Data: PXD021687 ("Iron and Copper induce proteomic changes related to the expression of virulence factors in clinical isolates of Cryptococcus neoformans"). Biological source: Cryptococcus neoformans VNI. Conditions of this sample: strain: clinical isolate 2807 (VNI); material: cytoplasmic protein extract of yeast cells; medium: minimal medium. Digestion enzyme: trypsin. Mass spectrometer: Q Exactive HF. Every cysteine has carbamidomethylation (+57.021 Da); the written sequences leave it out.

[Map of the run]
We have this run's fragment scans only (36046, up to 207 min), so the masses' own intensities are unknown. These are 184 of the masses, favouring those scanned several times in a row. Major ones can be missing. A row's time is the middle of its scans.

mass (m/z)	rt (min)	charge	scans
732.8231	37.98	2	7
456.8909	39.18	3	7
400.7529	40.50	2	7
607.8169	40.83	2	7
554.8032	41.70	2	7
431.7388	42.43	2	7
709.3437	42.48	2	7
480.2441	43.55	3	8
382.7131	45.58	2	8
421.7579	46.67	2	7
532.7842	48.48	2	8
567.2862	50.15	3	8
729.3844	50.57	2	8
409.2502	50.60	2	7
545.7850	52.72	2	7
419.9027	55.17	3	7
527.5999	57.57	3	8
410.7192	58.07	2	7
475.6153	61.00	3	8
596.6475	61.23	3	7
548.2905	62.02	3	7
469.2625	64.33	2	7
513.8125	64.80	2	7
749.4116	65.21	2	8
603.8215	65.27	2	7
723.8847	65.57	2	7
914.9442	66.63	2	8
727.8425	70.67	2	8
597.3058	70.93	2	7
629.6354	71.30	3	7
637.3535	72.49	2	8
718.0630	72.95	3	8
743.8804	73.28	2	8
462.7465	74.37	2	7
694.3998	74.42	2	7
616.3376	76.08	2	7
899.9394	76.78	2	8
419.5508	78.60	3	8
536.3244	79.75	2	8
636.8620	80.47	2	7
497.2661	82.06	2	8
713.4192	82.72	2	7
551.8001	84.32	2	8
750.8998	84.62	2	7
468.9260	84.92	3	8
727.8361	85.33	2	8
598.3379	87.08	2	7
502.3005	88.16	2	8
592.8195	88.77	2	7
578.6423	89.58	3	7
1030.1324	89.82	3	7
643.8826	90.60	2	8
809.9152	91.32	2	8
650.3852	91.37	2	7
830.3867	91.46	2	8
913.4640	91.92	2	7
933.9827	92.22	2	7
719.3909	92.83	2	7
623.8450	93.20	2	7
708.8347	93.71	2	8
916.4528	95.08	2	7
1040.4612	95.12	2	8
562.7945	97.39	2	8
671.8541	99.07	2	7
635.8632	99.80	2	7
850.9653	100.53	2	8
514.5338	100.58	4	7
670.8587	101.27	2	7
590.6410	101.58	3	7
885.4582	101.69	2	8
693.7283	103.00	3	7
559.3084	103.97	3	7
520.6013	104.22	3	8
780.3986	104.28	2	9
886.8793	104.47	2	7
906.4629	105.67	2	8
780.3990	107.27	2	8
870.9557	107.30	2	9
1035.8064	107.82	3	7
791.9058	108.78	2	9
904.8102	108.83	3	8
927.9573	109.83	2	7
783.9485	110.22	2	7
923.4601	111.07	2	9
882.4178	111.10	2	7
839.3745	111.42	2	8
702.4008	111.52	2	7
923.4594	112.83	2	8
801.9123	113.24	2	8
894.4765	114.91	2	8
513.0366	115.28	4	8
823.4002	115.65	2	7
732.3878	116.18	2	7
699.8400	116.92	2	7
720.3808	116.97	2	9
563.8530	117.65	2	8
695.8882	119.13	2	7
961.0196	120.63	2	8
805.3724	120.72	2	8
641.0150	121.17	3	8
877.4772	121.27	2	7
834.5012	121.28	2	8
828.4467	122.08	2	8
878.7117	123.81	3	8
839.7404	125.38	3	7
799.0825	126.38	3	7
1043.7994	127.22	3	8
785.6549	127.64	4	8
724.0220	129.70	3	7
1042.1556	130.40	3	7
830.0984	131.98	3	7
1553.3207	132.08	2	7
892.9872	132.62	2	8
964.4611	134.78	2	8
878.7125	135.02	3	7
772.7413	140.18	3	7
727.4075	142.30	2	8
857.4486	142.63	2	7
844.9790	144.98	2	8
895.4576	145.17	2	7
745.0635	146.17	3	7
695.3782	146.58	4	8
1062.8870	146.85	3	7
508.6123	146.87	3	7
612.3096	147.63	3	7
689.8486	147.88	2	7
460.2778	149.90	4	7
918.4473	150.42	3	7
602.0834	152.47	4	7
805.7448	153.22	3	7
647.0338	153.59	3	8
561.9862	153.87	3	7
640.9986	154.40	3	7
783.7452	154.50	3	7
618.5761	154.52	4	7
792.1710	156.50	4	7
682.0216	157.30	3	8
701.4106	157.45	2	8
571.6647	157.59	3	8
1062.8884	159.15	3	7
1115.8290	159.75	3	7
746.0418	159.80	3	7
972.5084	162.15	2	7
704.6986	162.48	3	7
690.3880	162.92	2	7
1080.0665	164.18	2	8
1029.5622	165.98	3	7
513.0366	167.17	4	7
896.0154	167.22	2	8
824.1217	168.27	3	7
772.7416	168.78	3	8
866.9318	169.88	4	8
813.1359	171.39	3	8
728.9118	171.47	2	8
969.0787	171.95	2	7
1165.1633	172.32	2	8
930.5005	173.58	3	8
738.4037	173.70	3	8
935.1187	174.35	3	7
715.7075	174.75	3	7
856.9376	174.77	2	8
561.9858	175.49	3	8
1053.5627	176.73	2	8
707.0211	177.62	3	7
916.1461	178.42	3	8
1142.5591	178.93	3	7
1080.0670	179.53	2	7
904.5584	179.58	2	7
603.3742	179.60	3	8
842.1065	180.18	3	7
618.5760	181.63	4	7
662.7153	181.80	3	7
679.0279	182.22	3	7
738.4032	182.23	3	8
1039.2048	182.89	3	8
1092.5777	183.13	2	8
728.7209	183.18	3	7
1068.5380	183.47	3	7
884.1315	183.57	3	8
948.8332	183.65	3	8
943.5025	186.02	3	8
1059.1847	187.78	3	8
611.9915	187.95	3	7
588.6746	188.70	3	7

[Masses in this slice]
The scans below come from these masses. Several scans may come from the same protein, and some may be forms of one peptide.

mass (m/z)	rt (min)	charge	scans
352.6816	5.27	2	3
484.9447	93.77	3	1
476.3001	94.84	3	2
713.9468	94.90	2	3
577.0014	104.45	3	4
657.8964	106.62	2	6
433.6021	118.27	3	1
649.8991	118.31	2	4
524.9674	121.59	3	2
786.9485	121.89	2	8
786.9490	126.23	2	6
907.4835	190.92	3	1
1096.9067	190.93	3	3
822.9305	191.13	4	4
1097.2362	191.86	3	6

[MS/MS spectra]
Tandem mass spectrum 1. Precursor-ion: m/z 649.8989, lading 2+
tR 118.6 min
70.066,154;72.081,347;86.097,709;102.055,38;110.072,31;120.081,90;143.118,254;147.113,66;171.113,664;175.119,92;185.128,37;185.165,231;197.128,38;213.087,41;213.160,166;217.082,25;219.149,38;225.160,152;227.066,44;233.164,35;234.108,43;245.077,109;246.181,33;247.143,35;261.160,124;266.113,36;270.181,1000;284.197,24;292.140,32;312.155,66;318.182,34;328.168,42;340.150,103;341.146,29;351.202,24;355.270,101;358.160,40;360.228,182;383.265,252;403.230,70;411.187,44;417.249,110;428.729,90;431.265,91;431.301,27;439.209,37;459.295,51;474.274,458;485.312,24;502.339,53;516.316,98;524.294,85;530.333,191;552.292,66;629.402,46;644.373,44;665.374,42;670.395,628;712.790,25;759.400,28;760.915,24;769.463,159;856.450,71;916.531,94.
Rank 1: AVVIFVPVPMVK (confidence 0.99)
Source protein: 40S ribosomal protein S7 (CNAG_04445, J9VZI7)
Assigned peaks: 70.07 is immonium P; 72.08 is immonium V; 86.10 is immonium L/I; 120.08 is immonium F; 143.12 is a(2); 147.11 is y(1); 171.11 is b(2); 185.17 is internal VI-28; 197.13 is internal VP; 213.16 is internal VI; 219.15 is internal FV-28; 233.16 is internal IF-28; 246.18 is y(2); 247.14 is internal FV; 261.16 is internal IF; 270.18 is b(3); 328.17 is internal VPM; 355.27 is a(4); 360.23 is internal VIF; 383.27 is b(4); 459.30 is internal VVIF; 474.27 is y(4); 502.34 is a(5); 524.29 is internal PVPMV; 530.33 is b(5); 629.40 is b(6); 670.40 is y(6); 769.46 is y(7); 916.53 is y(8)
Likely interfering peptide: EDIAPGHFIIPDQIIDR (3+, m/z 650.34): 175.12 is y(1); 245.08 is b(2); 358.16 is b(3); 403.23 is y(3); 516.32 is y(4); 644.37 is y(5); 759.40 is y(6); 856.45 is y(7)

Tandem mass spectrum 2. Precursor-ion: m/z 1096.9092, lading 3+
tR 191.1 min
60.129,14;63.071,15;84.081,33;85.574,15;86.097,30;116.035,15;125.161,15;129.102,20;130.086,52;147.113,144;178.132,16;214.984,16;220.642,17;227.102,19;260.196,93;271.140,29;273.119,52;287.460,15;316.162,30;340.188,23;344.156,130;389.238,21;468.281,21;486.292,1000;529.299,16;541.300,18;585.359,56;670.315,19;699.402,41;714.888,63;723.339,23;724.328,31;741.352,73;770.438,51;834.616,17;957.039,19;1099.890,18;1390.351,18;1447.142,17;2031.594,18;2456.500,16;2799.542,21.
Rank 1: SANAPQTAPSEIEQQIAQALLDLEANVPELK (confidence 0.90)
Source protein: 40S ribosomal protein S7 (CNAG_04445, J9VZI7)
Assigned peaks: 84.08 is immonium K-17; 86.10 is immonium L/I; 129.10 is y(1)-18; 130.09 is y(1)-17; 147.11 is y(1); 227.10 is internal PE; 260.20 is y(2); 271.14 is internal AQA; 273.12 is b(3); 316.16 is a(4); 340.19 is internal PEL; 344.16 is b(4); 389.24 is y(3); 468.28 is y(4)-18; 486.29 is y(4); 585.36 is y(5); 670.32 is b(7); 699.40 is y(6); 723.34 is b(8)-18; 724.33 is b(8)-17; 741.35 is b(8); 770.44 is y(7)

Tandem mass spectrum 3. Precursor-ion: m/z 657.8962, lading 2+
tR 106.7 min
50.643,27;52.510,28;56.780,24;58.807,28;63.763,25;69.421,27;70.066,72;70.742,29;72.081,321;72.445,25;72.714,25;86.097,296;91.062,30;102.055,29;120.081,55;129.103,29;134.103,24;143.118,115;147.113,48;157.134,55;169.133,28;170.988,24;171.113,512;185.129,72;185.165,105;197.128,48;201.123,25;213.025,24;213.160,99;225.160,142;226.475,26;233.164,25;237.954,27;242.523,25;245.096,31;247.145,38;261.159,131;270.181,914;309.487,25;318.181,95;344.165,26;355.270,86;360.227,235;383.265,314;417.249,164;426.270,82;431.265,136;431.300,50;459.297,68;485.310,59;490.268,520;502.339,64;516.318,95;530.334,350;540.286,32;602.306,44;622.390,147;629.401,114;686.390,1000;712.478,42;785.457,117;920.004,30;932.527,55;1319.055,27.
Against scan 1, this peptide measures about 15.99 Da heavier. Shared peaks include that scan's b(2), b(3), b(4), b(5), b(6) and y(1). Moved by the same mass: that scan's y(4) to 490.27, y(6) to 686.39, y(7) to 785.46, y(8) to 932.53.
Rank 1: AVVIFVPVPM[Oxidation]VK (confidence 0.99)
Source protein: 40S ribosomal protein S7 (CNAG_04445, J9VZI7)
Assigned peaks: 70.07 is immonium P; 72.08 is immonium V; 86.10 is immonium L/I; 120.08 is immonium F; 129.10 is y(1)-18; 143.12 is a(2); 147.11 is y(1); 169.13 is internal VP-28; 171.11 is b(2); 185.17 is internal VI-28; 197.13 is internal VP; 213.16 is internal VI; 233.16 is internal IF-28; 245.10 is internal PM[Oxidation]; 247.15 is internal FV; 261.16 is internal IF; 270.18 is b(3); 344.17 is internal VPM[Oxidation]; 355.27 is a(4); 360.23 is internal VIF; 383.27 is b(4); 426.27 is y(4)-64; 459.30 is internal VVIF; 490.27 is y(4); 502.34 is a(5); 530.33 is b(5); 540.29 is internal PVPM[Oxidation]V; 622.39 is y(6)-64; 629.40 is b(6); 686.39 is y(6); 785.46 is y(7); 932.53 is y(8)

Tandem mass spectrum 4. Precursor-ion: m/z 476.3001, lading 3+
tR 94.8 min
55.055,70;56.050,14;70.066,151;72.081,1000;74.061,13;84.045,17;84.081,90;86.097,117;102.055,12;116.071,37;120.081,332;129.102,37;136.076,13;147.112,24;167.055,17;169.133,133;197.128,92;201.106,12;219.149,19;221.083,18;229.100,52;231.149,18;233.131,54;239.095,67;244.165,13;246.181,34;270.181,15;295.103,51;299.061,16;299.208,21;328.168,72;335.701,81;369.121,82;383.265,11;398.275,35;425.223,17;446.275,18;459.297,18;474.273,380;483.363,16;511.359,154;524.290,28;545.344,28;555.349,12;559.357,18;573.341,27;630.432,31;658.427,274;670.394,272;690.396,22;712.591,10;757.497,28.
Against scan 1, the neutral mass is about 128.10 Da heavier. Shared peaks include scan 1's y(1), y(2), y(4) and y(6). Moved by the same mass: that scan's b(2) to 299.21 (b(3) here), b(3) to 398.28 (b(4) here), b(4) to 511.36 (b(5) here), b(5) to 658.43 (b(6) here), b(6) to 757.50 (b(7) here).
Rank 1: KAVVIFVPVPMVK (confidence 0.99)
Source protein: 40S ribosomal protein S7 (CNAG_04445, J9VZI7)
Assigned peaks: 70.07 is immonium P; 72.08 is immonium V; 74.06 is y(1)^2; 84.08 is immonium K-17; 86.10 is immonium L/I; 120.08 is immonium F; 129.10 is y(1)-18; 147.11 is y(1); 169.13 is internal VP-28; 197.13 is internal VP; 201.11 is internal PM-28; 229.10 is internal PM; 246.18 is y(2); 270.18 is internal AVV; 299.21 is b(3); 328.17 is internal VPM; 335.70 is y(6)^2; 383.27 is internal AVVI; 398.28 is b(4); 425.22 is internal PVPM; 459.30 is internal VVIF; 474.27 is y(4); 483.36 is a(5); 511.36 is b(5); 524.29 is internal PVPMV; 573.34 is y(5); 630.43 is a(6); 658.43 is b(6); 670.39 is y(6); 757.50 is b(7)

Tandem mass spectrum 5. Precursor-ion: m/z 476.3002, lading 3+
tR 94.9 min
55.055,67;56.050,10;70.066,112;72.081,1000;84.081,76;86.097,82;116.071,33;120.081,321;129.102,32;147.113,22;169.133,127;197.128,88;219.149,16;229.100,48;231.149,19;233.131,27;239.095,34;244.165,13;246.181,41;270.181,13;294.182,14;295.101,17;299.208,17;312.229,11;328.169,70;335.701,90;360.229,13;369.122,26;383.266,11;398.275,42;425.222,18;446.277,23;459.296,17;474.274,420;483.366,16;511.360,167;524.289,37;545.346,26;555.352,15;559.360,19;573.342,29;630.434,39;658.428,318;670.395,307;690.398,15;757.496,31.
The same precursor as scan 4 and at about the same time. The peaks in common include scan 4's b(6), b(7), y(1), y(2), y(4), y(5), y(6) and y(6)^2.
Rank 1: KAVVIFVPVPMVK (confidence 0.99)
Source protein: 40S ribosomal protein S7 (CNAG_04445, J9VZI7)
Assigned peaks: 70.07 is immonium P; 72.08 is immonium V; 84.08 is immonium K-17; 86.10 is immonium L/I; 120.08 is immonium F; 129.10 is y(1)-18; 147.11 is y(1); 169.13 is internal VP-28; 197.13 is internal VP; 229.10 is internal PM; 246.18 is y(2); 270.18 is internal AVV; 294.18 is internal PVP; 299.21 is b(3); 312.23 is internal VVI; 328.17 is internal VPM; 335.70 is y(6)^2; 360.23 is internal VIF; 383.27 is internal AVVI; 398.28 is b(4); 425.22 is internal PVPM; 459.30 is internal VVIF; 474.27 is y(4); 483.37 is a(5); 511.36 is b(5); 524.29 is internal PVPMV; 573.34 is y(5); 630.43 is a(6); 658.43 is b(6); 670.40 is y(6); 757.50 is b(7)

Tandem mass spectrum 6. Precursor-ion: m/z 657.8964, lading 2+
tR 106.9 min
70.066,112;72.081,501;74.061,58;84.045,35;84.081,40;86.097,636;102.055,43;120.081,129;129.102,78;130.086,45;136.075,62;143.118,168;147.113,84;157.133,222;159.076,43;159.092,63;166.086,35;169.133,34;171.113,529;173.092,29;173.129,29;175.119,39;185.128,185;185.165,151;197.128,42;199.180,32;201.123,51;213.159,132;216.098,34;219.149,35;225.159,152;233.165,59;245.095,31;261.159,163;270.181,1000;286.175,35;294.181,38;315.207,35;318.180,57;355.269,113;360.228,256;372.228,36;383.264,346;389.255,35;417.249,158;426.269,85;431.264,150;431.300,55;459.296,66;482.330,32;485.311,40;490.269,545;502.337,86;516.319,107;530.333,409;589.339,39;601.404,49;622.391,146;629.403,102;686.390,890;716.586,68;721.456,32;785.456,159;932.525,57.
Same precursor as scan 3 and at about the same time. Shared peaks include that scan's b(4), b(5), b(6), y(1), y(4), y(6), y(7) and y(8).
Rank 1: AVVIFVPVPM[Oxidation]VK (confidence 0.99)
Source protein: 40S ribosomal protein S7 (CNAG_04445, J9VZI7)
Assigned peaks: 70.07 is immonium P; 72.08 is immonium V; 84.08 is immonium K-17; 86.10 is immonium L/I; 120.08 is immonium F; 129.10 is y(1)-18; 130.09 is y(1)-17; 143.12 is a(2); 147.11 is y(1); 169.13 is internal VP-28; 171.11 is b(2); 185.17 is internal VI-28; 197.13 is internal VP; 213.16 is internal VI; 233.17 is internal IF-28; 245.10 is internal PM[Oxidation]; 261.16 is internal IF; 270.18 is b(3); 294.18 is internal PVP; 355.27 is a(4); 360.23 is internal VIF; 383.26 is b(4); 426.27 is y(4)-64; 459.30 is internal VVIF; 490.27 is y(4); 502.34 is a(5); 530.33 is b(5); 589.34 is y(5); 601.40 is a(6); 622.39 is y(6)-64; 629.40 is b(6); 686.39 is y(6); 721.46 is y(7)-64; 785.46 is y(7); 932.53 is y(8)

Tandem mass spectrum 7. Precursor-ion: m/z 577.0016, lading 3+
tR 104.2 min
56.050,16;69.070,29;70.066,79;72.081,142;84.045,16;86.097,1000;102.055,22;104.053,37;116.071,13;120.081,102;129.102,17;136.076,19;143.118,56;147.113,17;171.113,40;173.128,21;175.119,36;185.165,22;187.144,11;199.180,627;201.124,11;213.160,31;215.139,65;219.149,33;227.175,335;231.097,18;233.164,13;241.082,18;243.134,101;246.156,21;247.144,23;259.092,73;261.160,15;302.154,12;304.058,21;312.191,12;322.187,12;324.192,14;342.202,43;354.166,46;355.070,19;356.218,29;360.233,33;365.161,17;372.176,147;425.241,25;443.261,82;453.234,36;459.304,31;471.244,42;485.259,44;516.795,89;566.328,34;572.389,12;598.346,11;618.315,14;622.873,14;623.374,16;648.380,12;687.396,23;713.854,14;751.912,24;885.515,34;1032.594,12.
Rank 1: ILEELVFPSEIVGKR (confidence 0.99)
Source protein: 40S ribosomal protein S7 (CNAG_04445, J9VZI7)
Assigned peaks: 70.07 is immonium P; 72.08 is immonium V; 84.05 is immonium E-18; 86.10 is immonium L/I; 102.06 is immonium E; 120.08 is immonium F; 175.12 is y(1); 185.17 is internal LV-28; 199.18 is a(2); 213.16 is internal LV; 215.14 is internal LE-28; 219.15 is internal VF-28; 227.18 is b(2); 231.10 is internal EE-28; 241.08 is internal EE-18; 243.13 is internal LE; 247.14 is internal VF; 259.09 is internal EE; 324.19 is internal ELV-18; 342.20 is internal ELV; 354.17 is internal LEE-18; 356.22 is b(3); 360.23 is y(3); 372.18 is internal LEE; 443.26 is y(8)^2; 459.30 is y(4); 471.24 is internal EELV; 485.26 is b(4); 516.80 is y(9)^2; 566.33 is y(10)^2; 572.39 is y(5); 598.35 is b(5); 622.87 is y(11)^2; 623.37 is y(11)^2+i; 687.40 is y(12)^2; 751.91 is y(13)^2; 885.52 is y(8); 1032.59 is y(9)

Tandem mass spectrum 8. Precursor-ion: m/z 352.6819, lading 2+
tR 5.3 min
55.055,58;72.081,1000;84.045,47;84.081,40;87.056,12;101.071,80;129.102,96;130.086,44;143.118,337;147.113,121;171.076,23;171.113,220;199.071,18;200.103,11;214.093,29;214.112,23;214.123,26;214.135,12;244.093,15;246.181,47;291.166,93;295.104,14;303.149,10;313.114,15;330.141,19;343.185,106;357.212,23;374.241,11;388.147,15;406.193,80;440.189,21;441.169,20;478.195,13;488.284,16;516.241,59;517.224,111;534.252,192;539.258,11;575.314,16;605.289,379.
Rank 1: VAQDGSK (confidence 0.99)
Source protein: 40S ribosomal protein S7 (CNAG_04445, J9VZI7)
Assigned peaks: 72.08 is immonium V; 84.05 is immonium Q-17; 84.08 is immonium K-17; 101.07 is immonium Q; 129.10 is y(1)-18; 130.09 is y(1)-17; 143.12 is a(2); 147.11 is y(1); 171.11 is b(2); 200.10 is internal AQ; 244.09 is internal QD; 291.17 is y(3); 303.15 is y(6)^2; 388.15 is internal QDGS; 406.19 is y(4); 516.24 is y(5)-18; 517.22 is y(5)-17; 534.25 is y(5); 605.29 is y(6)

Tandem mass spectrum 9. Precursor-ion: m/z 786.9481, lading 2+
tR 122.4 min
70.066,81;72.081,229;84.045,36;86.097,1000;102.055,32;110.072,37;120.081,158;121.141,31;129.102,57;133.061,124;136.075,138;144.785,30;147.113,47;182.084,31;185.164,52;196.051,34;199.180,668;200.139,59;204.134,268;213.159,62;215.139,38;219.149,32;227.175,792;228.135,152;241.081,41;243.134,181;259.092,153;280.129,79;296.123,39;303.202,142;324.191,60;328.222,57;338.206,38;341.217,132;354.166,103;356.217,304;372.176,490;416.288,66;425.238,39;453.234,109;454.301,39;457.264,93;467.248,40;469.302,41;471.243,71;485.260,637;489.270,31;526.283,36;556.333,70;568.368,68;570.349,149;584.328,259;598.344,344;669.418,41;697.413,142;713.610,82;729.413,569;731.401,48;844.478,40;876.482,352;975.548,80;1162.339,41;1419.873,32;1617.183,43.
Against scan 7, this peptide measures about 156.10 Da lighter. Shared peaks include scan 7's b(2), b(3), b(4) and b(5). Shifted by that mass: that scan's y(3) to 204.13 (y(2) here), y(4) to 303.20 (y(3) here), y(5) to 416.29 (y(4) here), y(8) to 729.41 (y(7) here), y(9) to 876.48 (y(8) here).
Rank 1: ILEELVFPSEIVGK (confidence 0.99)
Source protein: 40S ribosomal protein S7 (CNAG_04445, J9VZI7)
Assigned peaks: 70.07 is immonium P; 72.08 is immonium V; 84.05 is immonium E-18; 86.10 is immonium L/I; 102.06 is immonium E; 120.08 is immonium F; 129.10 is y(1)-18; 147.11 is y(1); 185.16 is internal LV-28; 199.18 is a(2); 204.13 is y(2); 213.16 is internal LV; 215.14 is internal LE-28; 227.18 is b(2); 241.08 is internal EE-18; 243.13 is internal LE; 259.09 is internal EE; 303.20 is y(3); 328.22 is a(3); 338.21 is b(3)-18; 354.17 is internal LEE-18; 356.22 is b(3); 372.18 is internal LEE; 416.29 is y(4); 457.26 is a(4); 467.25 is b(4)-18; 471.24 is internal EELV; 485.26 is b(4); 489.27 is internal ELVF; 526.28 is internal PSEIV; 570.35 is a(5); 598.34 is b(5); 669.42 is a(6); 697.41 is b(6); 729.41 is y(7); 844.48 is b(7); 876.48 is y(8); 975.55 is y(9)

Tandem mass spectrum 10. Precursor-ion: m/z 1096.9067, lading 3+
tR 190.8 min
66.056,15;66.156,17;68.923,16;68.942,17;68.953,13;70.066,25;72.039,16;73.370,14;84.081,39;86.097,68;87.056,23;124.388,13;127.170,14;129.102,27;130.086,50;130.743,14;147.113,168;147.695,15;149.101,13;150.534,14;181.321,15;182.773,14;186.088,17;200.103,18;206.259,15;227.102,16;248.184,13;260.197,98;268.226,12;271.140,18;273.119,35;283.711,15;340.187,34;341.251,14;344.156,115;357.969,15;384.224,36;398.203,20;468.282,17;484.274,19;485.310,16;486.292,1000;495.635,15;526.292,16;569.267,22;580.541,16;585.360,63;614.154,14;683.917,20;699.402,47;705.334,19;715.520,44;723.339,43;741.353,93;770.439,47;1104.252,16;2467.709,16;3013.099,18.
The same precursor as scan 2 and at about the same time. Recurring here: scan 2's b(4), b(8), y(1), y(2), y(4), y(5), y(6) and y(7).
Rank 1: SANAPQTAPSEIEQQIAQALLDLEANVPELK (confidence 0.90)
Source protein: 40S ribosomal protein S7 (CNAG_04445, J9VZI7)
Assigned peaks: 70.07 is immonium P; 84.08 is immonium K-17; 86.10 is immonium L/I; 87.06 is immonium N; 129.10 is y(1)-18; 130.09 is y(1)-17; 147.11 is y(1); 186.09 is internal AN; 200.10 is internal AQ; 227.10 is internal PE; 260.20 is y(2); 271.14 is internal AQA; 273.12 is b(3); 340.19 is internal PEL; 344.16 is b(4); 384.22 is internal IAQA; 398.20 is internal APQT; 468.28 is y(4)-18; 486.29 is y(4); 569.27 is b(6); 585.36 is y(5); 699.40 is y(6); 723.34 is b(8)-18; 741.35 is b(8); 770.44 is y(7)

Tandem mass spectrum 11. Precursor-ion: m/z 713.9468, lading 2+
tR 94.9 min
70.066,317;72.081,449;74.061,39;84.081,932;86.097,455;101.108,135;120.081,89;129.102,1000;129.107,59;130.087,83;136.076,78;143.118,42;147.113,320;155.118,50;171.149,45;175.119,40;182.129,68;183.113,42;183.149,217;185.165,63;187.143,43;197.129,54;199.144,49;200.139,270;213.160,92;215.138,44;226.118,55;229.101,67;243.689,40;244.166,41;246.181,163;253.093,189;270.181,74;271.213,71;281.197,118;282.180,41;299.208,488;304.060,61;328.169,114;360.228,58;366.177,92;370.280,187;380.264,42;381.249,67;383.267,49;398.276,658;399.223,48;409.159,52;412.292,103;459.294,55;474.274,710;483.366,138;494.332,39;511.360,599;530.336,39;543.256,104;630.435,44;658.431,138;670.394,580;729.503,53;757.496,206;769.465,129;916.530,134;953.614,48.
The same neutral mass as scan 5, in a different charge state and at about the same time. Shared peaks include scan 5's b(4), b(5), b(6), b(7), y(1), y(2), y(4) and y(6).
Rank 1: KAVVIFVPVPMVK (confidence 0.99)
Source protein: 40S ribosomal protein S7 (CNAG_04445, J9VZI7)
Assigned peaks: 70.07 is immonium P; 72.08 is immonium V; 84.08 is immonium K-17; 86.10 is immonium L/I; 101.11 is a(1); 120.08 is immonium F; 129.10 is y(1)-18; 130.09 is y(1)-17; 147.11 is y(1); 171.15 is internal VV-28; 182.13 is b(2)-18; 183.11 is b(2)-17; 185.17 is internal VI-28; 197.13 is internal VP; 199.14 is internal VV; 200.14 is b(2); 213.16 is internal VI; 229.10 is internal PM; 246.18 is y(2); 270.18 is internal AVV; 271.21 is a(3); 281.20 is b(3)-18; 282.18 is b(3)-17; 299.21 is b(3); 328.17 is internal VPM; 360.23 is internal VIF; 370.28 is a(4); 380.26 is b(4)-18; 381.25 is b(4)-17; 383.27 is internal AVVI; 398.28 is b(4); 459.29 is internal VVIF; 474.27 is y(4); 483.37 is a(5); 494.33 is b(5)-17; 511.36 is b(5); 630.44 is a(6); 658.43 is b(6); 670.39 is y(6); 729.50 is a(7); 757.50 is b(7); 769.47 is y(7); 916.53 is y(8); 953.61 is b(9)

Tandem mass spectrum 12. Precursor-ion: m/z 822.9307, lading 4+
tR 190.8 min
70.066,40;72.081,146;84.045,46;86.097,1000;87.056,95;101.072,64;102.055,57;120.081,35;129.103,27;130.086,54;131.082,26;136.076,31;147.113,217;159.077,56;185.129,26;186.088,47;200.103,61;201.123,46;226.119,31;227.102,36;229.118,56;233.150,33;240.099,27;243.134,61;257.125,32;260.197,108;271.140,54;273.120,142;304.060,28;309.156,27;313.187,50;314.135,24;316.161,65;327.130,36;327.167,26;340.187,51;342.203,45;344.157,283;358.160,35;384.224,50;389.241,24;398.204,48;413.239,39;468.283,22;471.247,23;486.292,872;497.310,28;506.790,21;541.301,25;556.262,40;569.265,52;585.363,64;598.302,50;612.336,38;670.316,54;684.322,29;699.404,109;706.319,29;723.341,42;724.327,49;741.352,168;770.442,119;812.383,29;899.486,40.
The same neutral mass as scan 10, in a different charge state and at about the same time. Recurring here: scan 10's b(6), b(8), y(1), y(2), y(4), y(5), y(6) and y(7).
Rank 1: SANAPQTAPSEIEQQIAQALLDLEANVPELK (confidence 0.99)
Source protein: 40S ribosomal protein S7 (CNAG_04445, J9VZI7)
Assigned peaks: 70.07 is immonium P; 72.08 is immonium V; 84.05 is immonium E-18; 86.10 is immonium L/I; 87.06 is immonium N; 101.07 is immonium Q; 102.06 is immonium E; 129.10 is y(1)-18; 130.09 is y(1)-17; 131.08 is a(2); 147.11 is y(1); 159.08 is b(2); 185.13 is internal IA; 186.09 is internal AN; 200.10 is internal AQ; 201.12 is internal LD-28; 226.12 is internal PQ; 227.10 is internal PE; 229.12 is internal LD; 243.13 is internal EI; 257.13 is internal QQ; 260.20 is y(2); 271.14 is internal AQA; 273.12 is b(3); 309.16 is internal PQT-18; 313.19 is internal QIA; 314.14 is internal PSE; 316.16 is a(4); 327.13 is b(4)-17; 327.17 is internal PQT; 340.19 is internal PEL; 342.20 is internal LLD; 344.16 is b(4); 358.16 is internal DLE; 384.22 is internal IAQA; 389.24 is y(3); 398.20 is internal APQT; 413.24 is internal ALLD; 468.28 is y(4)-18; 471.25 is internal LDLE; 486.29 is y(4); 506.79 is y(9)^2; 556.26 is internal PSEIE; 569.27 is b(6); 585.36 is y(5); 612.34 is y(11)-17^2; 670.32 is b(7); 684.32 is internal PSEIEQ; 699.40 is y(6); 723.34 is b(8)-18; 724.33 is b(8)-17; 741.35 is b(8); 770.44 is y(7); 899.49 is y(8)

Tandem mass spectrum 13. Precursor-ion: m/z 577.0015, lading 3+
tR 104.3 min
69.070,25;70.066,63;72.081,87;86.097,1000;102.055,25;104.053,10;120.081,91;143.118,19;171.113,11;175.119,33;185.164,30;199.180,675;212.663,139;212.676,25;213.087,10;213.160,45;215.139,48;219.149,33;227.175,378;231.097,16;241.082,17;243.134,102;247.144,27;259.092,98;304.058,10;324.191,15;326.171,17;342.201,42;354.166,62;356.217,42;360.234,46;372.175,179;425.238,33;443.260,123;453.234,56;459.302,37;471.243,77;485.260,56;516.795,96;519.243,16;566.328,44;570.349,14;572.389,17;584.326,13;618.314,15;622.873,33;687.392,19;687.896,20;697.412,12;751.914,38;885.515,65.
Same precursor as scan 7 and at about the same time. Recurring here: scan 7's y(5), y(8), y(8)^2, y(9)^2, y(10)^2, y(11)^2, y(12)^2 and y(13)^2.
Rank 1: ILEELVFPSEIVGKR (confidence 0.99)
Source protein: 40S ribosomal protein S7 (CNAG_04445, J9VZI7)
Assigned peaks: 70.07 is immonium P; 72.08 is immonium V; 86.10 is immonium L/I; 102.06 is immonium E; 120.08 is immonium F; 175.12 is y(1); 185.16 is internal LV-28; 199.18 is a(2); 213.16 is internal LV; 215.14 is internal LE-28; 219.15 is internal VF-28; 227.18 is b(2); 231.10 is internal EE-28; 241.08 is internal EE-18; 243.13 is internal LE; 247.14 is internal VF; 259.09 is internal EE; 324.19 is internal ELV-18; 342.20 is internal ELV; 354.17 is internal LEE-18; 356.22 is b(3); 360.23 is y(3); 372.18 is internal LEE; 443.26 is y(8)^2; 459.30 is y(4); 471.24 is internal EELV; 485.26 is b(4); 516.80 is y(9)^2; 566.33 is y(10)^2; 572.39 is y(5); 622.87 is y(11)^2; 687.39 is y(12)^2; 687.90 is y(12)^2+i; 697.41 is b(6); 751.91 is y(13)^2; 885.52 is y(8)

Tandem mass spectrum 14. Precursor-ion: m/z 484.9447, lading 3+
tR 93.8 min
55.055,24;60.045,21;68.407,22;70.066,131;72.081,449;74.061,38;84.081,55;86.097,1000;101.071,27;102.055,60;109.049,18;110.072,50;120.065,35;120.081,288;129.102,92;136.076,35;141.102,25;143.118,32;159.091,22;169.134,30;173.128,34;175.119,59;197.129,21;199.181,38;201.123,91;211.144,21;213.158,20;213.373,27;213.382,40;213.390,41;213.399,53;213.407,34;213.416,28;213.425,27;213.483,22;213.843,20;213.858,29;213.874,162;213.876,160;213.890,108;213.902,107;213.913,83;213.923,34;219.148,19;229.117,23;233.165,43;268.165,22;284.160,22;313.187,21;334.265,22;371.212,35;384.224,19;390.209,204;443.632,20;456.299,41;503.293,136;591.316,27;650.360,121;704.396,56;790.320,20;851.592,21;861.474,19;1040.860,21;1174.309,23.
Rank 1: LSDKFIVFLSQR (confidence 0.99)
Source protein: 40S ribosomal protein S7 (CNAG_04445, J9VZI7)
Assigned peaks: 60.05 is immonium S; 72.08 is immonium V; 84.08 is immonium K-17; 86.10 is immonium L/I; 101.07 is immonium Q; 120.08 is immonium F; 173.13 is a(2); 175.12 is y(1); 201.12 is b(2); 213.16 is internal IV; 390.21 is y(3); 503.29 is y(4); 591.32 is b(5); 650.36 is y(5); 704.40 is b(6)

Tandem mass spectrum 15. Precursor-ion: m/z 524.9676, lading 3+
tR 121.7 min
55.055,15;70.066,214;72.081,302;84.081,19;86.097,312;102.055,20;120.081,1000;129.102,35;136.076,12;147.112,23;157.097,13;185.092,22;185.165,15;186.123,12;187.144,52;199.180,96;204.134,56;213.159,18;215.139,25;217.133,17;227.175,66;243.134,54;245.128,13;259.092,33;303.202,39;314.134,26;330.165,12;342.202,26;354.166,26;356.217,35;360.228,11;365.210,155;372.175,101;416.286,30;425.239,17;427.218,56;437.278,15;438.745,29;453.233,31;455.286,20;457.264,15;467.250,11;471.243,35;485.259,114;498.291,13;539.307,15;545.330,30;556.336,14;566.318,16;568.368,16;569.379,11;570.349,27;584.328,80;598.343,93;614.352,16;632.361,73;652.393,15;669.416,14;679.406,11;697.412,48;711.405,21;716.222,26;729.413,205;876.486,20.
The same neutral mass as scan 9, at another charge. The peaks in common include that scan's b(5), b(6), y(1), y(2), y(3), y(4), y(7) and y(8).
Rank 1: ILEELVFPSEIVGK (confidence 0.99)
Source protein: 40S ribosomal protein S7 (CNAG_04445, J9VZI7)
Assigned peaks: 70.07 is immonium P; 72.08 is immonium V; 84.08 is immonium K-17; 86.10 is immonium L/I; 102.06 is immonium E; 120.08 is immonium F; 129.10 is y(1)-18; 147.11 is y(1); 157.10 is internal VG; 185.09 is internal PS; 185.17 is internal LV-28; 186.12 is y(2)-18; 199.18 is a(2); 204.13 is y(2); 213.16 is internal LV; 215.14 is internal LE-28; 217.13 is internal FP-28; 227.18 is b(2); 243.13 is internal LE; 245.13 is internal FP; 259.09 is internal EE; 303.20 is y(3); 314.13 is internal PSE; 330.17 is internal SEI; 342.20 is internal ELV; 354.17 is internal LEE-18; 356.22 is b(3); 360.23 is internal LVF; 365.21 is y(7)^2; 372.18 is internal LEE; 416.29 is y(4); 427.22 is internal PSEI; 438.75 is y(8)^2; 457.26 is a(4); 467.25 is b(4)-18; 471.24 is internal EELV; 485.26 is b(4); 545.33 is y(5); 570.35 is a(5); 598.34 is b(5); 614.35 is y(6)-18; 632.36 is y(6); 669.42 is a(6); 679.41 is b(6)-18; 697.41 is b(6); 711.41 is y(7)-18; 729.41 is y(7); 876.49 is y(8)

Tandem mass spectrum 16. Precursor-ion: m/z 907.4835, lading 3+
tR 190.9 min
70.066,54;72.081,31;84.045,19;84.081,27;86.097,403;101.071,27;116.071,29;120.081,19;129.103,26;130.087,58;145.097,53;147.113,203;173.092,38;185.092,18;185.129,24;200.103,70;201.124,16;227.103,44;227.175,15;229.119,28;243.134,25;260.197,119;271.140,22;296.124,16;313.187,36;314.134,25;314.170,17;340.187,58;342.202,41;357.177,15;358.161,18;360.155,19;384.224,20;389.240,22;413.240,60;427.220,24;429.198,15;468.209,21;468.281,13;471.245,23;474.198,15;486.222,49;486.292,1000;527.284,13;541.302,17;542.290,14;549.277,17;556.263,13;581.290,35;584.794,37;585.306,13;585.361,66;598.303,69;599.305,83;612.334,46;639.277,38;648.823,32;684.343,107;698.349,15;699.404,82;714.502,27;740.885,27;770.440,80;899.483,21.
Compared with scan 12, the neutral mass is about 568.27 Da lighter. Shared peaks include scan 12's y(1), y(2), y(3), y(4), y(5), y(6), y(7) and y(8). Moved by the same mass: that scan's b(8) to 173.09 (b(2) here).
Rank 1: TAPSEIEQQIAQALLDLEANVPELK (confidence 0.99)
Source protein: 40S ribosomal protein S7 (CNAG_04445, J9VZI7)
Assigned peaks: 70.07 is immonium P; 72.08 is immonium V; 84.05 is immonium E-18; 84.08 is immonium K-17; 86.10 is immonium L/I; 101.07 is immonium Q; 129.10 is y(1)-18; 130.09 is y(1)-17; 145.10 is a(2); 147.11 is y(1); 173.09 is b(2); 185.09 is internal PS; 185.13 is internal IA; 200.10 is internal AQ; 201.12 is internal LD-28; 227.10 is internal PE; 227.18 is internal LL; 229.12 is internal LD; 243.13 is internal EI; 260.20 is y(2); 271.14 is internal AQA; 296.12 is internal PSE-18; 313.19 is internal QIA; 314.13 is internal PSE; 314.17 is internal LEA; 340.19 is internal PEL; 342.20 is internal LLD; 357.18 is b(4); 358.16 is internal DLE; 384.22 is internal IAQA; 389.24 is y(3); 413.24 is internal ALLD; 427.22 is internal PSEI; 429.20 is internal DLEA; 468.21 is b(5)-18; 468.28 is y(4)-18; 471.25 is internal LDLE; 486.22 is b(5); 486.29 is y(4); 556.26 is internal PSEIE; 581.29 is b(6)-18; 585.36 is y(5); 599.31 is b(6); 612.33 is y(11)-17^2; 699.40 is y(6); 770.44 is y(7); 899.48 is y(8)

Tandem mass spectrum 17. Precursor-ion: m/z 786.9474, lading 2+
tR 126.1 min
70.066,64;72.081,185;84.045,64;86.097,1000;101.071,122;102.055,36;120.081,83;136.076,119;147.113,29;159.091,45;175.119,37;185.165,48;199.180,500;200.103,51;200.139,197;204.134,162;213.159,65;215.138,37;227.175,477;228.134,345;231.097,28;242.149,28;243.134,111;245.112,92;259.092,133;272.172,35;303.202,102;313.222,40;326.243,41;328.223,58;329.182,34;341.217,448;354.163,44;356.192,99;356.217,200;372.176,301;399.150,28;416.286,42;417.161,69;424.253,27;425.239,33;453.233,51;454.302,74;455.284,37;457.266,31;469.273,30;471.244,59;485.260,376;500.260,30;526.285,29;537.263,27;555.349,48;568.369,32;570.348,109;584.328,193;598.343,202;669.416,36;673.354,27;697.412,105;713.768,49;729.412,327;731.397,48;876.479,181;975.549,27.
Same neutral mass as scan 15, in a different charge state, but 4 min later. Shared peaks include scan 15's b(5), b(6), y(1), y(2), y(3), y(4), y(7) and y(8).
Rank 1: ILEELVFPSEIVGK (confidence 0.99)
Source protein: 40S ribosomal protein S7 (CNAG_04445, J9VZI7)
Assigned peaks: 70.07 is immonium P; 72.08 is immonium V; 84.05 is immonium E-18; 86.10 is immonium L/I; 102.06 is immonium E; 120.08 is immonium F; 147.11 is y(1); 185.17 is internal LV-28; 199.18 is a(2); 204.13 is y(2); 213.16 is internal LV; 215.14 is internal LE-28; 227.18 is b(2); 231.10 is internal EE-28; 243.13 is internal LE; 259.09 is internal EE; 303.20 is y(3); 328.22 is a(3); 354.16 is internal LEE-18; 356.22 is b(3); 372.18 is internal LEE; 416.29 is y(4); 457.27 is a(4); 471.24 is internal EELV; 485.26 is b(4); 526.29 is internal PSEIV; 570.35 is a(5); 598.34 is b(5); 669.42 is a(6); 697.41 is b(6); 729.41 is y(7); 876.48 is y(8); 975.55 is y(9)

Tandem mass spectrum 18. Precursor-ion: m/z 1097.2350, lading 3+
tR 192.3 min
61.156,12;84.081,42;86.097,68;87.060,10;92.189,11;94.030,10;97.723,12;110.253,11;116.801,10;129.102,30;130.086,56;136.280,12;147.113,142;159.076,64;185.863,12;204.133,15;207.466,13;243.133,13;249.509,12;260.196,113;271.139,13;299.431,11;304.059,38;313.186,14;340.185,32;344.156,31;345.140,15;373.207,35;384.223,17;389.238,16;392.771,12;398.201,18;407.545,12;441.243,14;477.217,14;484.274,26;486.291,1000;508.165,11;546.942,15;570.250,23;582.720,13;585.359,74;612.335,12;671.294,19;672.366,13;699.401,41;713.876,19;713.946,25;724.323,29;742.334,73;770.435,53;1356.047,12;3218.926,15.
Against scan 2, this peptide measures about 0.98 Da heavier. The peaks in common include that scan's y(1), y(2), y(3), y(4), y(5), y(6) and y(7). Moved by the same mass: scan 2's b(4) to 345.14, b(7) to 671.29, b(8) to 742.33.
Rank 1: SAN[Deamidated]APQTAPSEIEQQIAQALLDLEANVPELK (confidence 0.65) or SANAPQ[Deamidated]TAPSEIEQQIAQALLDLEANVPELK (confidence 0.25)
The doubt is over which residue is modified.
Source protein: 40S ribosomal protein S7 (CNAG_04445, J9VZI7)
Assigned peaks (best match): 84.08 is immonium K-17; 86.10 is immonium L/I; 129.10 is y(1)-18; 130.09 is y(1)-17; 147.11 is y(1); 159.08 is b(2); 243.13 is internal EI; 260.20 is y(2); 271.14 is internal AQA; 313.19 is internal QIA; 340.19 is internal PEL; 345.14 is b(4); 384.22 is internal IAQA; 389.24 is y(3); 398.20 is internal APQT; 441.24 is y(8)-18^2; 486.29 is y(4); 570.25 is b(6); 585.36 is y(5); 671.29 is b(7); 699.40 is y(6); 724.32 is b(8)-18; 742.33 is b(8); 770.44 is y(7)

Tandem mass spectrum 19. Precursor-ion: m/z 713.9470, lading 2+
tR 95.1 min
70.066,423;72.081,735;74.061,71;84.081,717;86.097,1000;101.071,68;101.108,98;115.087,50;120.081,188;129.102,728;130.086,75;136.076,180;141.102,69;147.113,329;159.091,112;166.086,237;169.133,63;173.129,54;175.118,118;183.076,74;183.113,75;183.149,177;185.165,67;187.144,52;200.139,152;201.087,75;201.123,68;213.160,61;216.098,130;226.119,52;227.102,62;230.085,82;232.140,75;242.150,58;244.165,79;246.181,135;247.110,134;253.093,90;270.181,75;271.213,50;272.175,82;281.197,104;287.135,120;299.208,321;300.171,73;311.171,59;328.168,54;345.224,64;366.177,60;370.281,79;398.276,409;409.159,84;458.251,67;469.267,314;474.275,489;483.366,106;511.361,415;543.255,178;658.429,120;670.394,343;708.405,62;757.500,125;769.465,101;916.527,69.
The same precursor as scan 11 and at about the same time. Shared peaks include that scan's b(6), b(7), y(1), y(2), y(4), y(6), y(7) and y(8).
Rank 1: KAVVIFVPVPMVK (confidence 0.99)
Source protein: 40S ribosomal protein S7 (CNAG_04445, J9VZI7)
Assigned peaks: 70.07 is immonium P; 72.08 is immonium V; 84.08 is immonium K-17; 86.10 is immonium L/I; 101.11 is a(1); 120.08 is immonium F; 129.10 is y(1)-18; 130.09 is y(1)-17; 147.11 is y(1); 183.11 is b(2)-17; 185.17 is internal VI-28; 200.14 is b(2); 213.16 is internal VI; 246.18 is y(2); 270.18 is internal AVV; 271.21 is a(3); 281.20 is b(3)-18; 299.21 is b(3); 328.17 is internal VPM; 370.28 is a(4); 398.28 is b(4); 474.28 is y(4); 483.37 is a(5); 511.36 is b(5); 658.43 is b(6); 670.39 is y(6); 757.50 is b(7); 769.47 is y(7); 916.53 is y(8)

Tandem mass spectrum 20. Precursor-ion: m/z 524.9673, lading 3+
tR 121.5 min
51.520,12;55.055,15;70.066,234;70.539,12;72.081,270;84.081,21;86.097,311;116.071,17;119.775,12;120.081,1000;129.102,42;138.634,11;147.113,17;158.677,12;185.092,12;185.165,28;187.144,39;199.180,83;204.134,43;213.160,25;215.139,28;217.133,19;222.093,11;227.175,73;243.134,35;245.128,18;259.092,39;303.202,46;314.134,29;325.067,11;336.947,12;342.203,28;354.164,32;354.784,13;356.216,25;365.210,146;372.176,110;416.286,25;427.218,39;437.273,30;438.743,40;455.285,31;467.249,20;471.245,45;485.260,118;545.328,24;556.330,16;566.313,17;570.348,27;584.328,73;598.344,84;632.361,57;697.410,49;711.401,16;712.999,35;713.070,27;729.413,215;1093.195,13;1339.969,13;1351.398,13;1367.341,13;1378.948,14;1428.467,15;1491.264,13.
Same neutral mass as scan 17, in a different charge state, but 5 min earlier. Recurring here: scan 17's b(4), b(5), b(6), y(1), y(2), y(3), y(4) and y(7).
Rank 1: ILEELVFPSEIVGK (confidence 0.99)
Source protein: 40S ribosomal protein S7 (CNAG_04445, J9VZI7)
Assigned peaks: 70.07 is immonium P; 72.08 is immonium V; 84.08 is immonium K-17; 86.10 is immonium L/I; 120.08 is immonium F; 129.10 is y(1)-18; 147.11 is y(1); 185.09 is internal PS; 185.17 is internal LV-28; 199.18 is a(2); 204.13 is y(2); 213.16 is internal LV; 215.14 is internal LE-28; 217.13 is internal FP-28; 227.18 is b(2); 243.13 is internal LE; 245.13 is internal FP; 259.09 is internal EE; 303.20 is y(3); 314.13 is internal PSE; 342.20 is internal ELV; 354.16 is internal LEE-18; 356.22 is b(3); 365.21 is y(7)^2; 372.18 is internal LEE; 416.29 is y(4); 427.22 is internal PSEI; 438.74 is y(8)^2; 467.25 is b(4)-18; 471.25 is internal EELV; 485.26 is b(4); 545.33 is y(5); 570.35 is a(5); 598.34 is b(5); 632.36 is y(6); 697.41 is b(6); 711.40 is y(7)-18; 729.41 is y(7)

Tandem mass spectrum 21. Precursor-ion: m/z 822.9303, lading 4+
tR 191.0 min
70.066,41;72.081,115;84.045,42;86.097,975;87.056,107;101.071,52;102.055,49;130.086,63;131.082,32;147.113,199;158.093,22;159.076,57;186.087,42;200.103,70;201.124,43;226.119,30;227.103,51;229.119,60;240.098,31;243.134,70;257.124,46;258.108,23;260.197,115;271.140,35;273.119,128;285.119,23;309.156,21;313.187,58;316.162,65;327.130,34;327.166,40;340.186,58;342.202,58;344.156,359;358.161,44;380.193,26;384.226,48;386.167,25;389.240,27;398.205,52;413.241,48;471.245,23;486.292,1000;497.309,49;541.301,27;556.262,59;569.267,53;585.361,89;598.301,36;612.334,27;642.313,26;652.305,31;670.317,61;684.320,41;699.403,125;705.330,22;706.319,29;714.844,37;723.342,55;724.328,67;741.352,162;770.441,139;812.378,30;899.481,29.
The same precursor as scan 12 and at about the same time. The peaks in common include that scan's y(1), y(2), y(3), y(4), y(5), y(6), y(7) and y(8).
Rank 1: SANAPQTAPSEIEQQIAQALLDLEANVPELK (confidence 0.90)
Source protein: 40S ribosomal protein S7 (CNAG_04445, J9VZI7)
Assigned peaks: 70.07 is immonium P; 72.08 is immonium V; 84.05 is immonium E-18; 86.10 is immonium L/I; 87.06 is immonium N; 101.07 is immonium Q; 102.06 is immonium E; 130.09 is y(1)-17; 131.08 is a(2); 147.11 is y(1); 158.09 is internal AN-28; 159.08 is b(2); 186.09 is internal AN; 200.10 is internal AQ; 201.12 is internal LD-28; 226.12 is internal PQ; 227.10 is internal PE; 229.12 is internal LD; 240.10 is internal EQ-18; 243.13 is internal EI; 257.12 is internal QQ; 258.11 is internal EQ; 260.20 is y(2); 271.14 is internal AQA; 273.12 is b(3); 309.16 is internal PQT-18; 313.19 is internal QIA; 316.16 is a(4); 327.13 is b(4)-17; 327.17 is internal PQT; 340.19 is internal PEL; 342.20 is internal LLD; 344.16 is b(4); 358.16 is internal DLE; 384.23 is internal IAQA; 386.17 is internal EQQ; 389.24 is y(3); 398.21 is internal APQT; 413.24 is internal ALLD; 471.25 is internal LDLE; 486.29 is y(4); 556.26 is internal PSEIE; 569.27 is b(6); 585.36 is y(5); 612.33 is y(11)-17^2; 652.31 is b(7)-18; 670.32 is b(7); 684.32 is internal PSEIEQ; 699.40 is y(6); 723.34 is b(8)-18; 724.33 is b(8)-17; 741.35 is b(8); 770.44 is y(7); 899.48 is y(8)

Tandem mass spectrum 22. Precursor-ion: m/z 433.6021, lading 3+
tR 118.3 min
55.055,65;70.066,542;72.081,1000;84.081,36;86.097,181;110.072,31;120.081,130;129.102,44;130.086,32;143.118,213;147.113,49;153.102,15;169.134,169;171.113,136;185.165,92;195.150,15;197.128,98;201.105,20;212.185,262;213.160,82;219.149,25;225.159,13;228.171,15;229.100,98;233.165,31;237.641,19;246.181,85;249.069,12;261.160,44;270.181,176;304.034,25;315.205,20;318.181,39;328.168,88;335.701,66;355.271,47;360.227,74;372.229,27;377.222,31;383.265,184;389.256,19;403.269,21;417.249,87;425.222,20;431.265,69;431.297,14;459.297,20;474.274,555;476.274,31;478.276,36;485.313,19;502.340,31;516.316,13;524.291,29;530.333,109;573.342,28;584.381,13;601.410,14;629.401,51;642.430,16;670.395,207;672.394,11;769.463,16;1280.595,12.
The same neutral mass as scan 1, in a different charge state and at about the same time. Shared peaks include that scan's b(4), b(5), b(6), y(1), y(2), y(4), y(6) and y(7).
Rank 1: AVVIFVPVPMVK (confidence 0.99)
Source protein: 40S ribosomal protein S7 (CNAG_04445, J9VZI7)
Assigned peaks: 70.07 is immonium P; 72.08 is immonium V; 84.08 is immonium K-17; 86.10 is immonium L/I; 120.08 is immonium F; 129.10 is y(1)-18; 130.09 is y(1)-17; 143.12 is a(2); 147.11 is y(1); 153.10 is b(2)-18; 169.13 is internal VP-28; 171.11 is b(2); 185.17 is internal VI-28; 197.13 is internal VP; 201.11 is internal PM-28; 213.16 is internal VI; 228.17 is y(2)-18; 229.10 is internal PM; 233.17 is internal IF-28; 237.64 is y(4)^2; 246.18 is y(2); 261.16 is internal IF; 270.18 is b(3); 328.17 is internal VPM; 335.70 is y(6)^2; 355.27 is a(4); 360.23 is internal VIF; 377.22 is y(3); 383.27 is b(4); 425.22 is internal PVPM; 459.30 is internal VVIF; 474.27 is y(4); 502.34 is a(5); 524.29 is internal PVPMV; 530.33 is b(5); 573.34 is y(5); 601.41 is a(6); 629.40 is b(6); 670.40 is y(6); 769.46 is y(7)

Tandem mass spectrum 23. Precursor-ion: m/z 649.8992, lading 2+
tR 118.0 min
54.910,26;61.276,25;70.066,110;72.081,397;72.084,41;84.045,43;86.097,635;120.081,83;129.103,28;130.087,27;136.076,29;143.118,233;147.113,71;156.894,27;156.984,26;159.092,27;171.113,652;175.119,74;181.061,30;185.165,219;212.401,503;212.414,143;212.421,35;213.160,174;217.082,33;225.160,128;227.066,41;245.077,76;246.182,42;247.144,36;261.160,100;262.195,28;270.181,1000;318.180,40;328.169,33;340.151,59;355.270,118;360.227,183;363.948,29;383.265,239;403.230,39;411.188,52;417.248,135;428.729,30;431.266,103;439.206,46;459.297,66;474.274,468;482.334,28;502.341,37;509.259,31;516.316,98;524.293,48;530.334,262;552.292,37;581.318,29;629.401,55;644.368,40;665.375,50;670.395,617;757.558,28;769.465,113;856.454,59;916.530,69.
The same precursor as scan 1. Recurring here: that scan's b(5), b(6), y(1), y(2), y(4), y(6), y(7) and y(8).
Rank 1: AVVIFVPVPMVK (confidence 0.99)
Source protein: 40S ribosomal protein S7 (CNAG_04445, J9VZI7)
Assigned peaks: 70.07 is immonium P; 72.08 is immonium V; 86.10 is immonium L/I; 120.08 is immonium F; 129.10 is y(1)-18; 130.09 is y(1)-17; 143.12 is a(2); 147.11 is y(1); 171.11 is b(2); 185.17 is internal VI-28; 213.16 is internal VI; 246.18 is y(2); 247.14 is internal FV; 261.16 is internal IF; 270.18 is b(3); 328.17 is internal VPM; 355.27 is a(4); 360.23 is internal VIF; 383.27 is b(4); 459.30 is internal VVIF; 474.27 is y(4); 502.34 is a(5); 524.29 is internal PVPMV; 530.33 is b(5); 629.40 is b(6); 670.40 is y(6); 769.47 is y(7); 916.53 is y(8)
Likely interfering peptide: EDIAPGHFIIPDQIIDR (3+, m/z 650.34): 175.12 is y(1); 245.08 is b(2); 403.23 is y(3); 516.32 is y(4); 644.37 is y(5); 856.45 is y(7)

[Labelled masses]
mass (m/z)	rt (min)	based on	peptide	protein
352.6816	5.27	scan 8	VAQDGSK	40S ribosomal protein S7 (J9VZI7)
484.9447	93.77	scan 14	LSDKFIVFLSQR	40S ribosomal protein S7 (J9VZI7)
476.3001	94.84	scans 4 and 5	KAVVIFVPVPMVK	40S ribosomal protein S7 (J9VZI7)
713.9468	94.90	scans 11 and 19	KAVVIFVPVPMVK	40S ribosomal protein S7 (J9VZI7)
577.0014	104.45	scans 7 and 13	ILEELVFPSEIVGKR	40S ribosomal protein S7 (J9VZI7)
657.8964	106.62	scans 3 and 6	AVVIFVPVPM[Oxidation]VK	40S ribosomal protein S7 (J9VZI7)
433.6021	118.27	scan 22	AVVIFVPVPMVK	40S ribosomal protein S7 (J9VZI7)
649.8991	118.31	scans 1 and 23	AVVIFVPVPMVK	40S ribosomal protein S7 (J9VZI7)
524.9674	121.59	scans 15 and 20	ILEELVFPSEIVGK	40S ribosomal protein S7 (J9VZI7)
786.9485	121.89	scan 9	ILEELVFPSEIVGK	40S ribosomal protein S7 (J9VZI7)
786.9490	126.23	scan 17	ILEELVFPSEIVGK	40S ribosomal protein S7 (J9VZI7)
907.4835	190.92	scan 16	TAPSEIEQQIAQALLDLEANVPELK	40S ribosomal protein S7 (J9VZI7)
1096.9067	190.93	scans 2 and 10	SANAPQTAPSEIEQQIAQALLDLEANVPELK	40S ribosomal protein S7 (J9VZI7)
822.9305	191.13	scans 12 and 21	SANAPQTAPSEIEQQIAQALLDLEANVPELK	40S ribosomal protein S7 (J9VZI7)
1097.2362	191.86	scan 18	SAN[Deamidated]APQTAPSEIEQQIAQALLDLEANVPELK (site uncertain)	40S ribosomal protein S7 (J9VZI7)

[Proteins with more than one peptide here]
- Scans 1, 2, 3, 4, 5, 6, 7, 8, 9, 10, 11, 12, 13, 14, 15, 16, 17, 18, 19, 20, 21, 22 and 23: 8 peptides of 40S ribosomal protein S7 (CNAG_04445, J9VZI7). These scans cover residues 11-41, 62-74, 91-102, 133-147 and 150-156 of its 199 residues.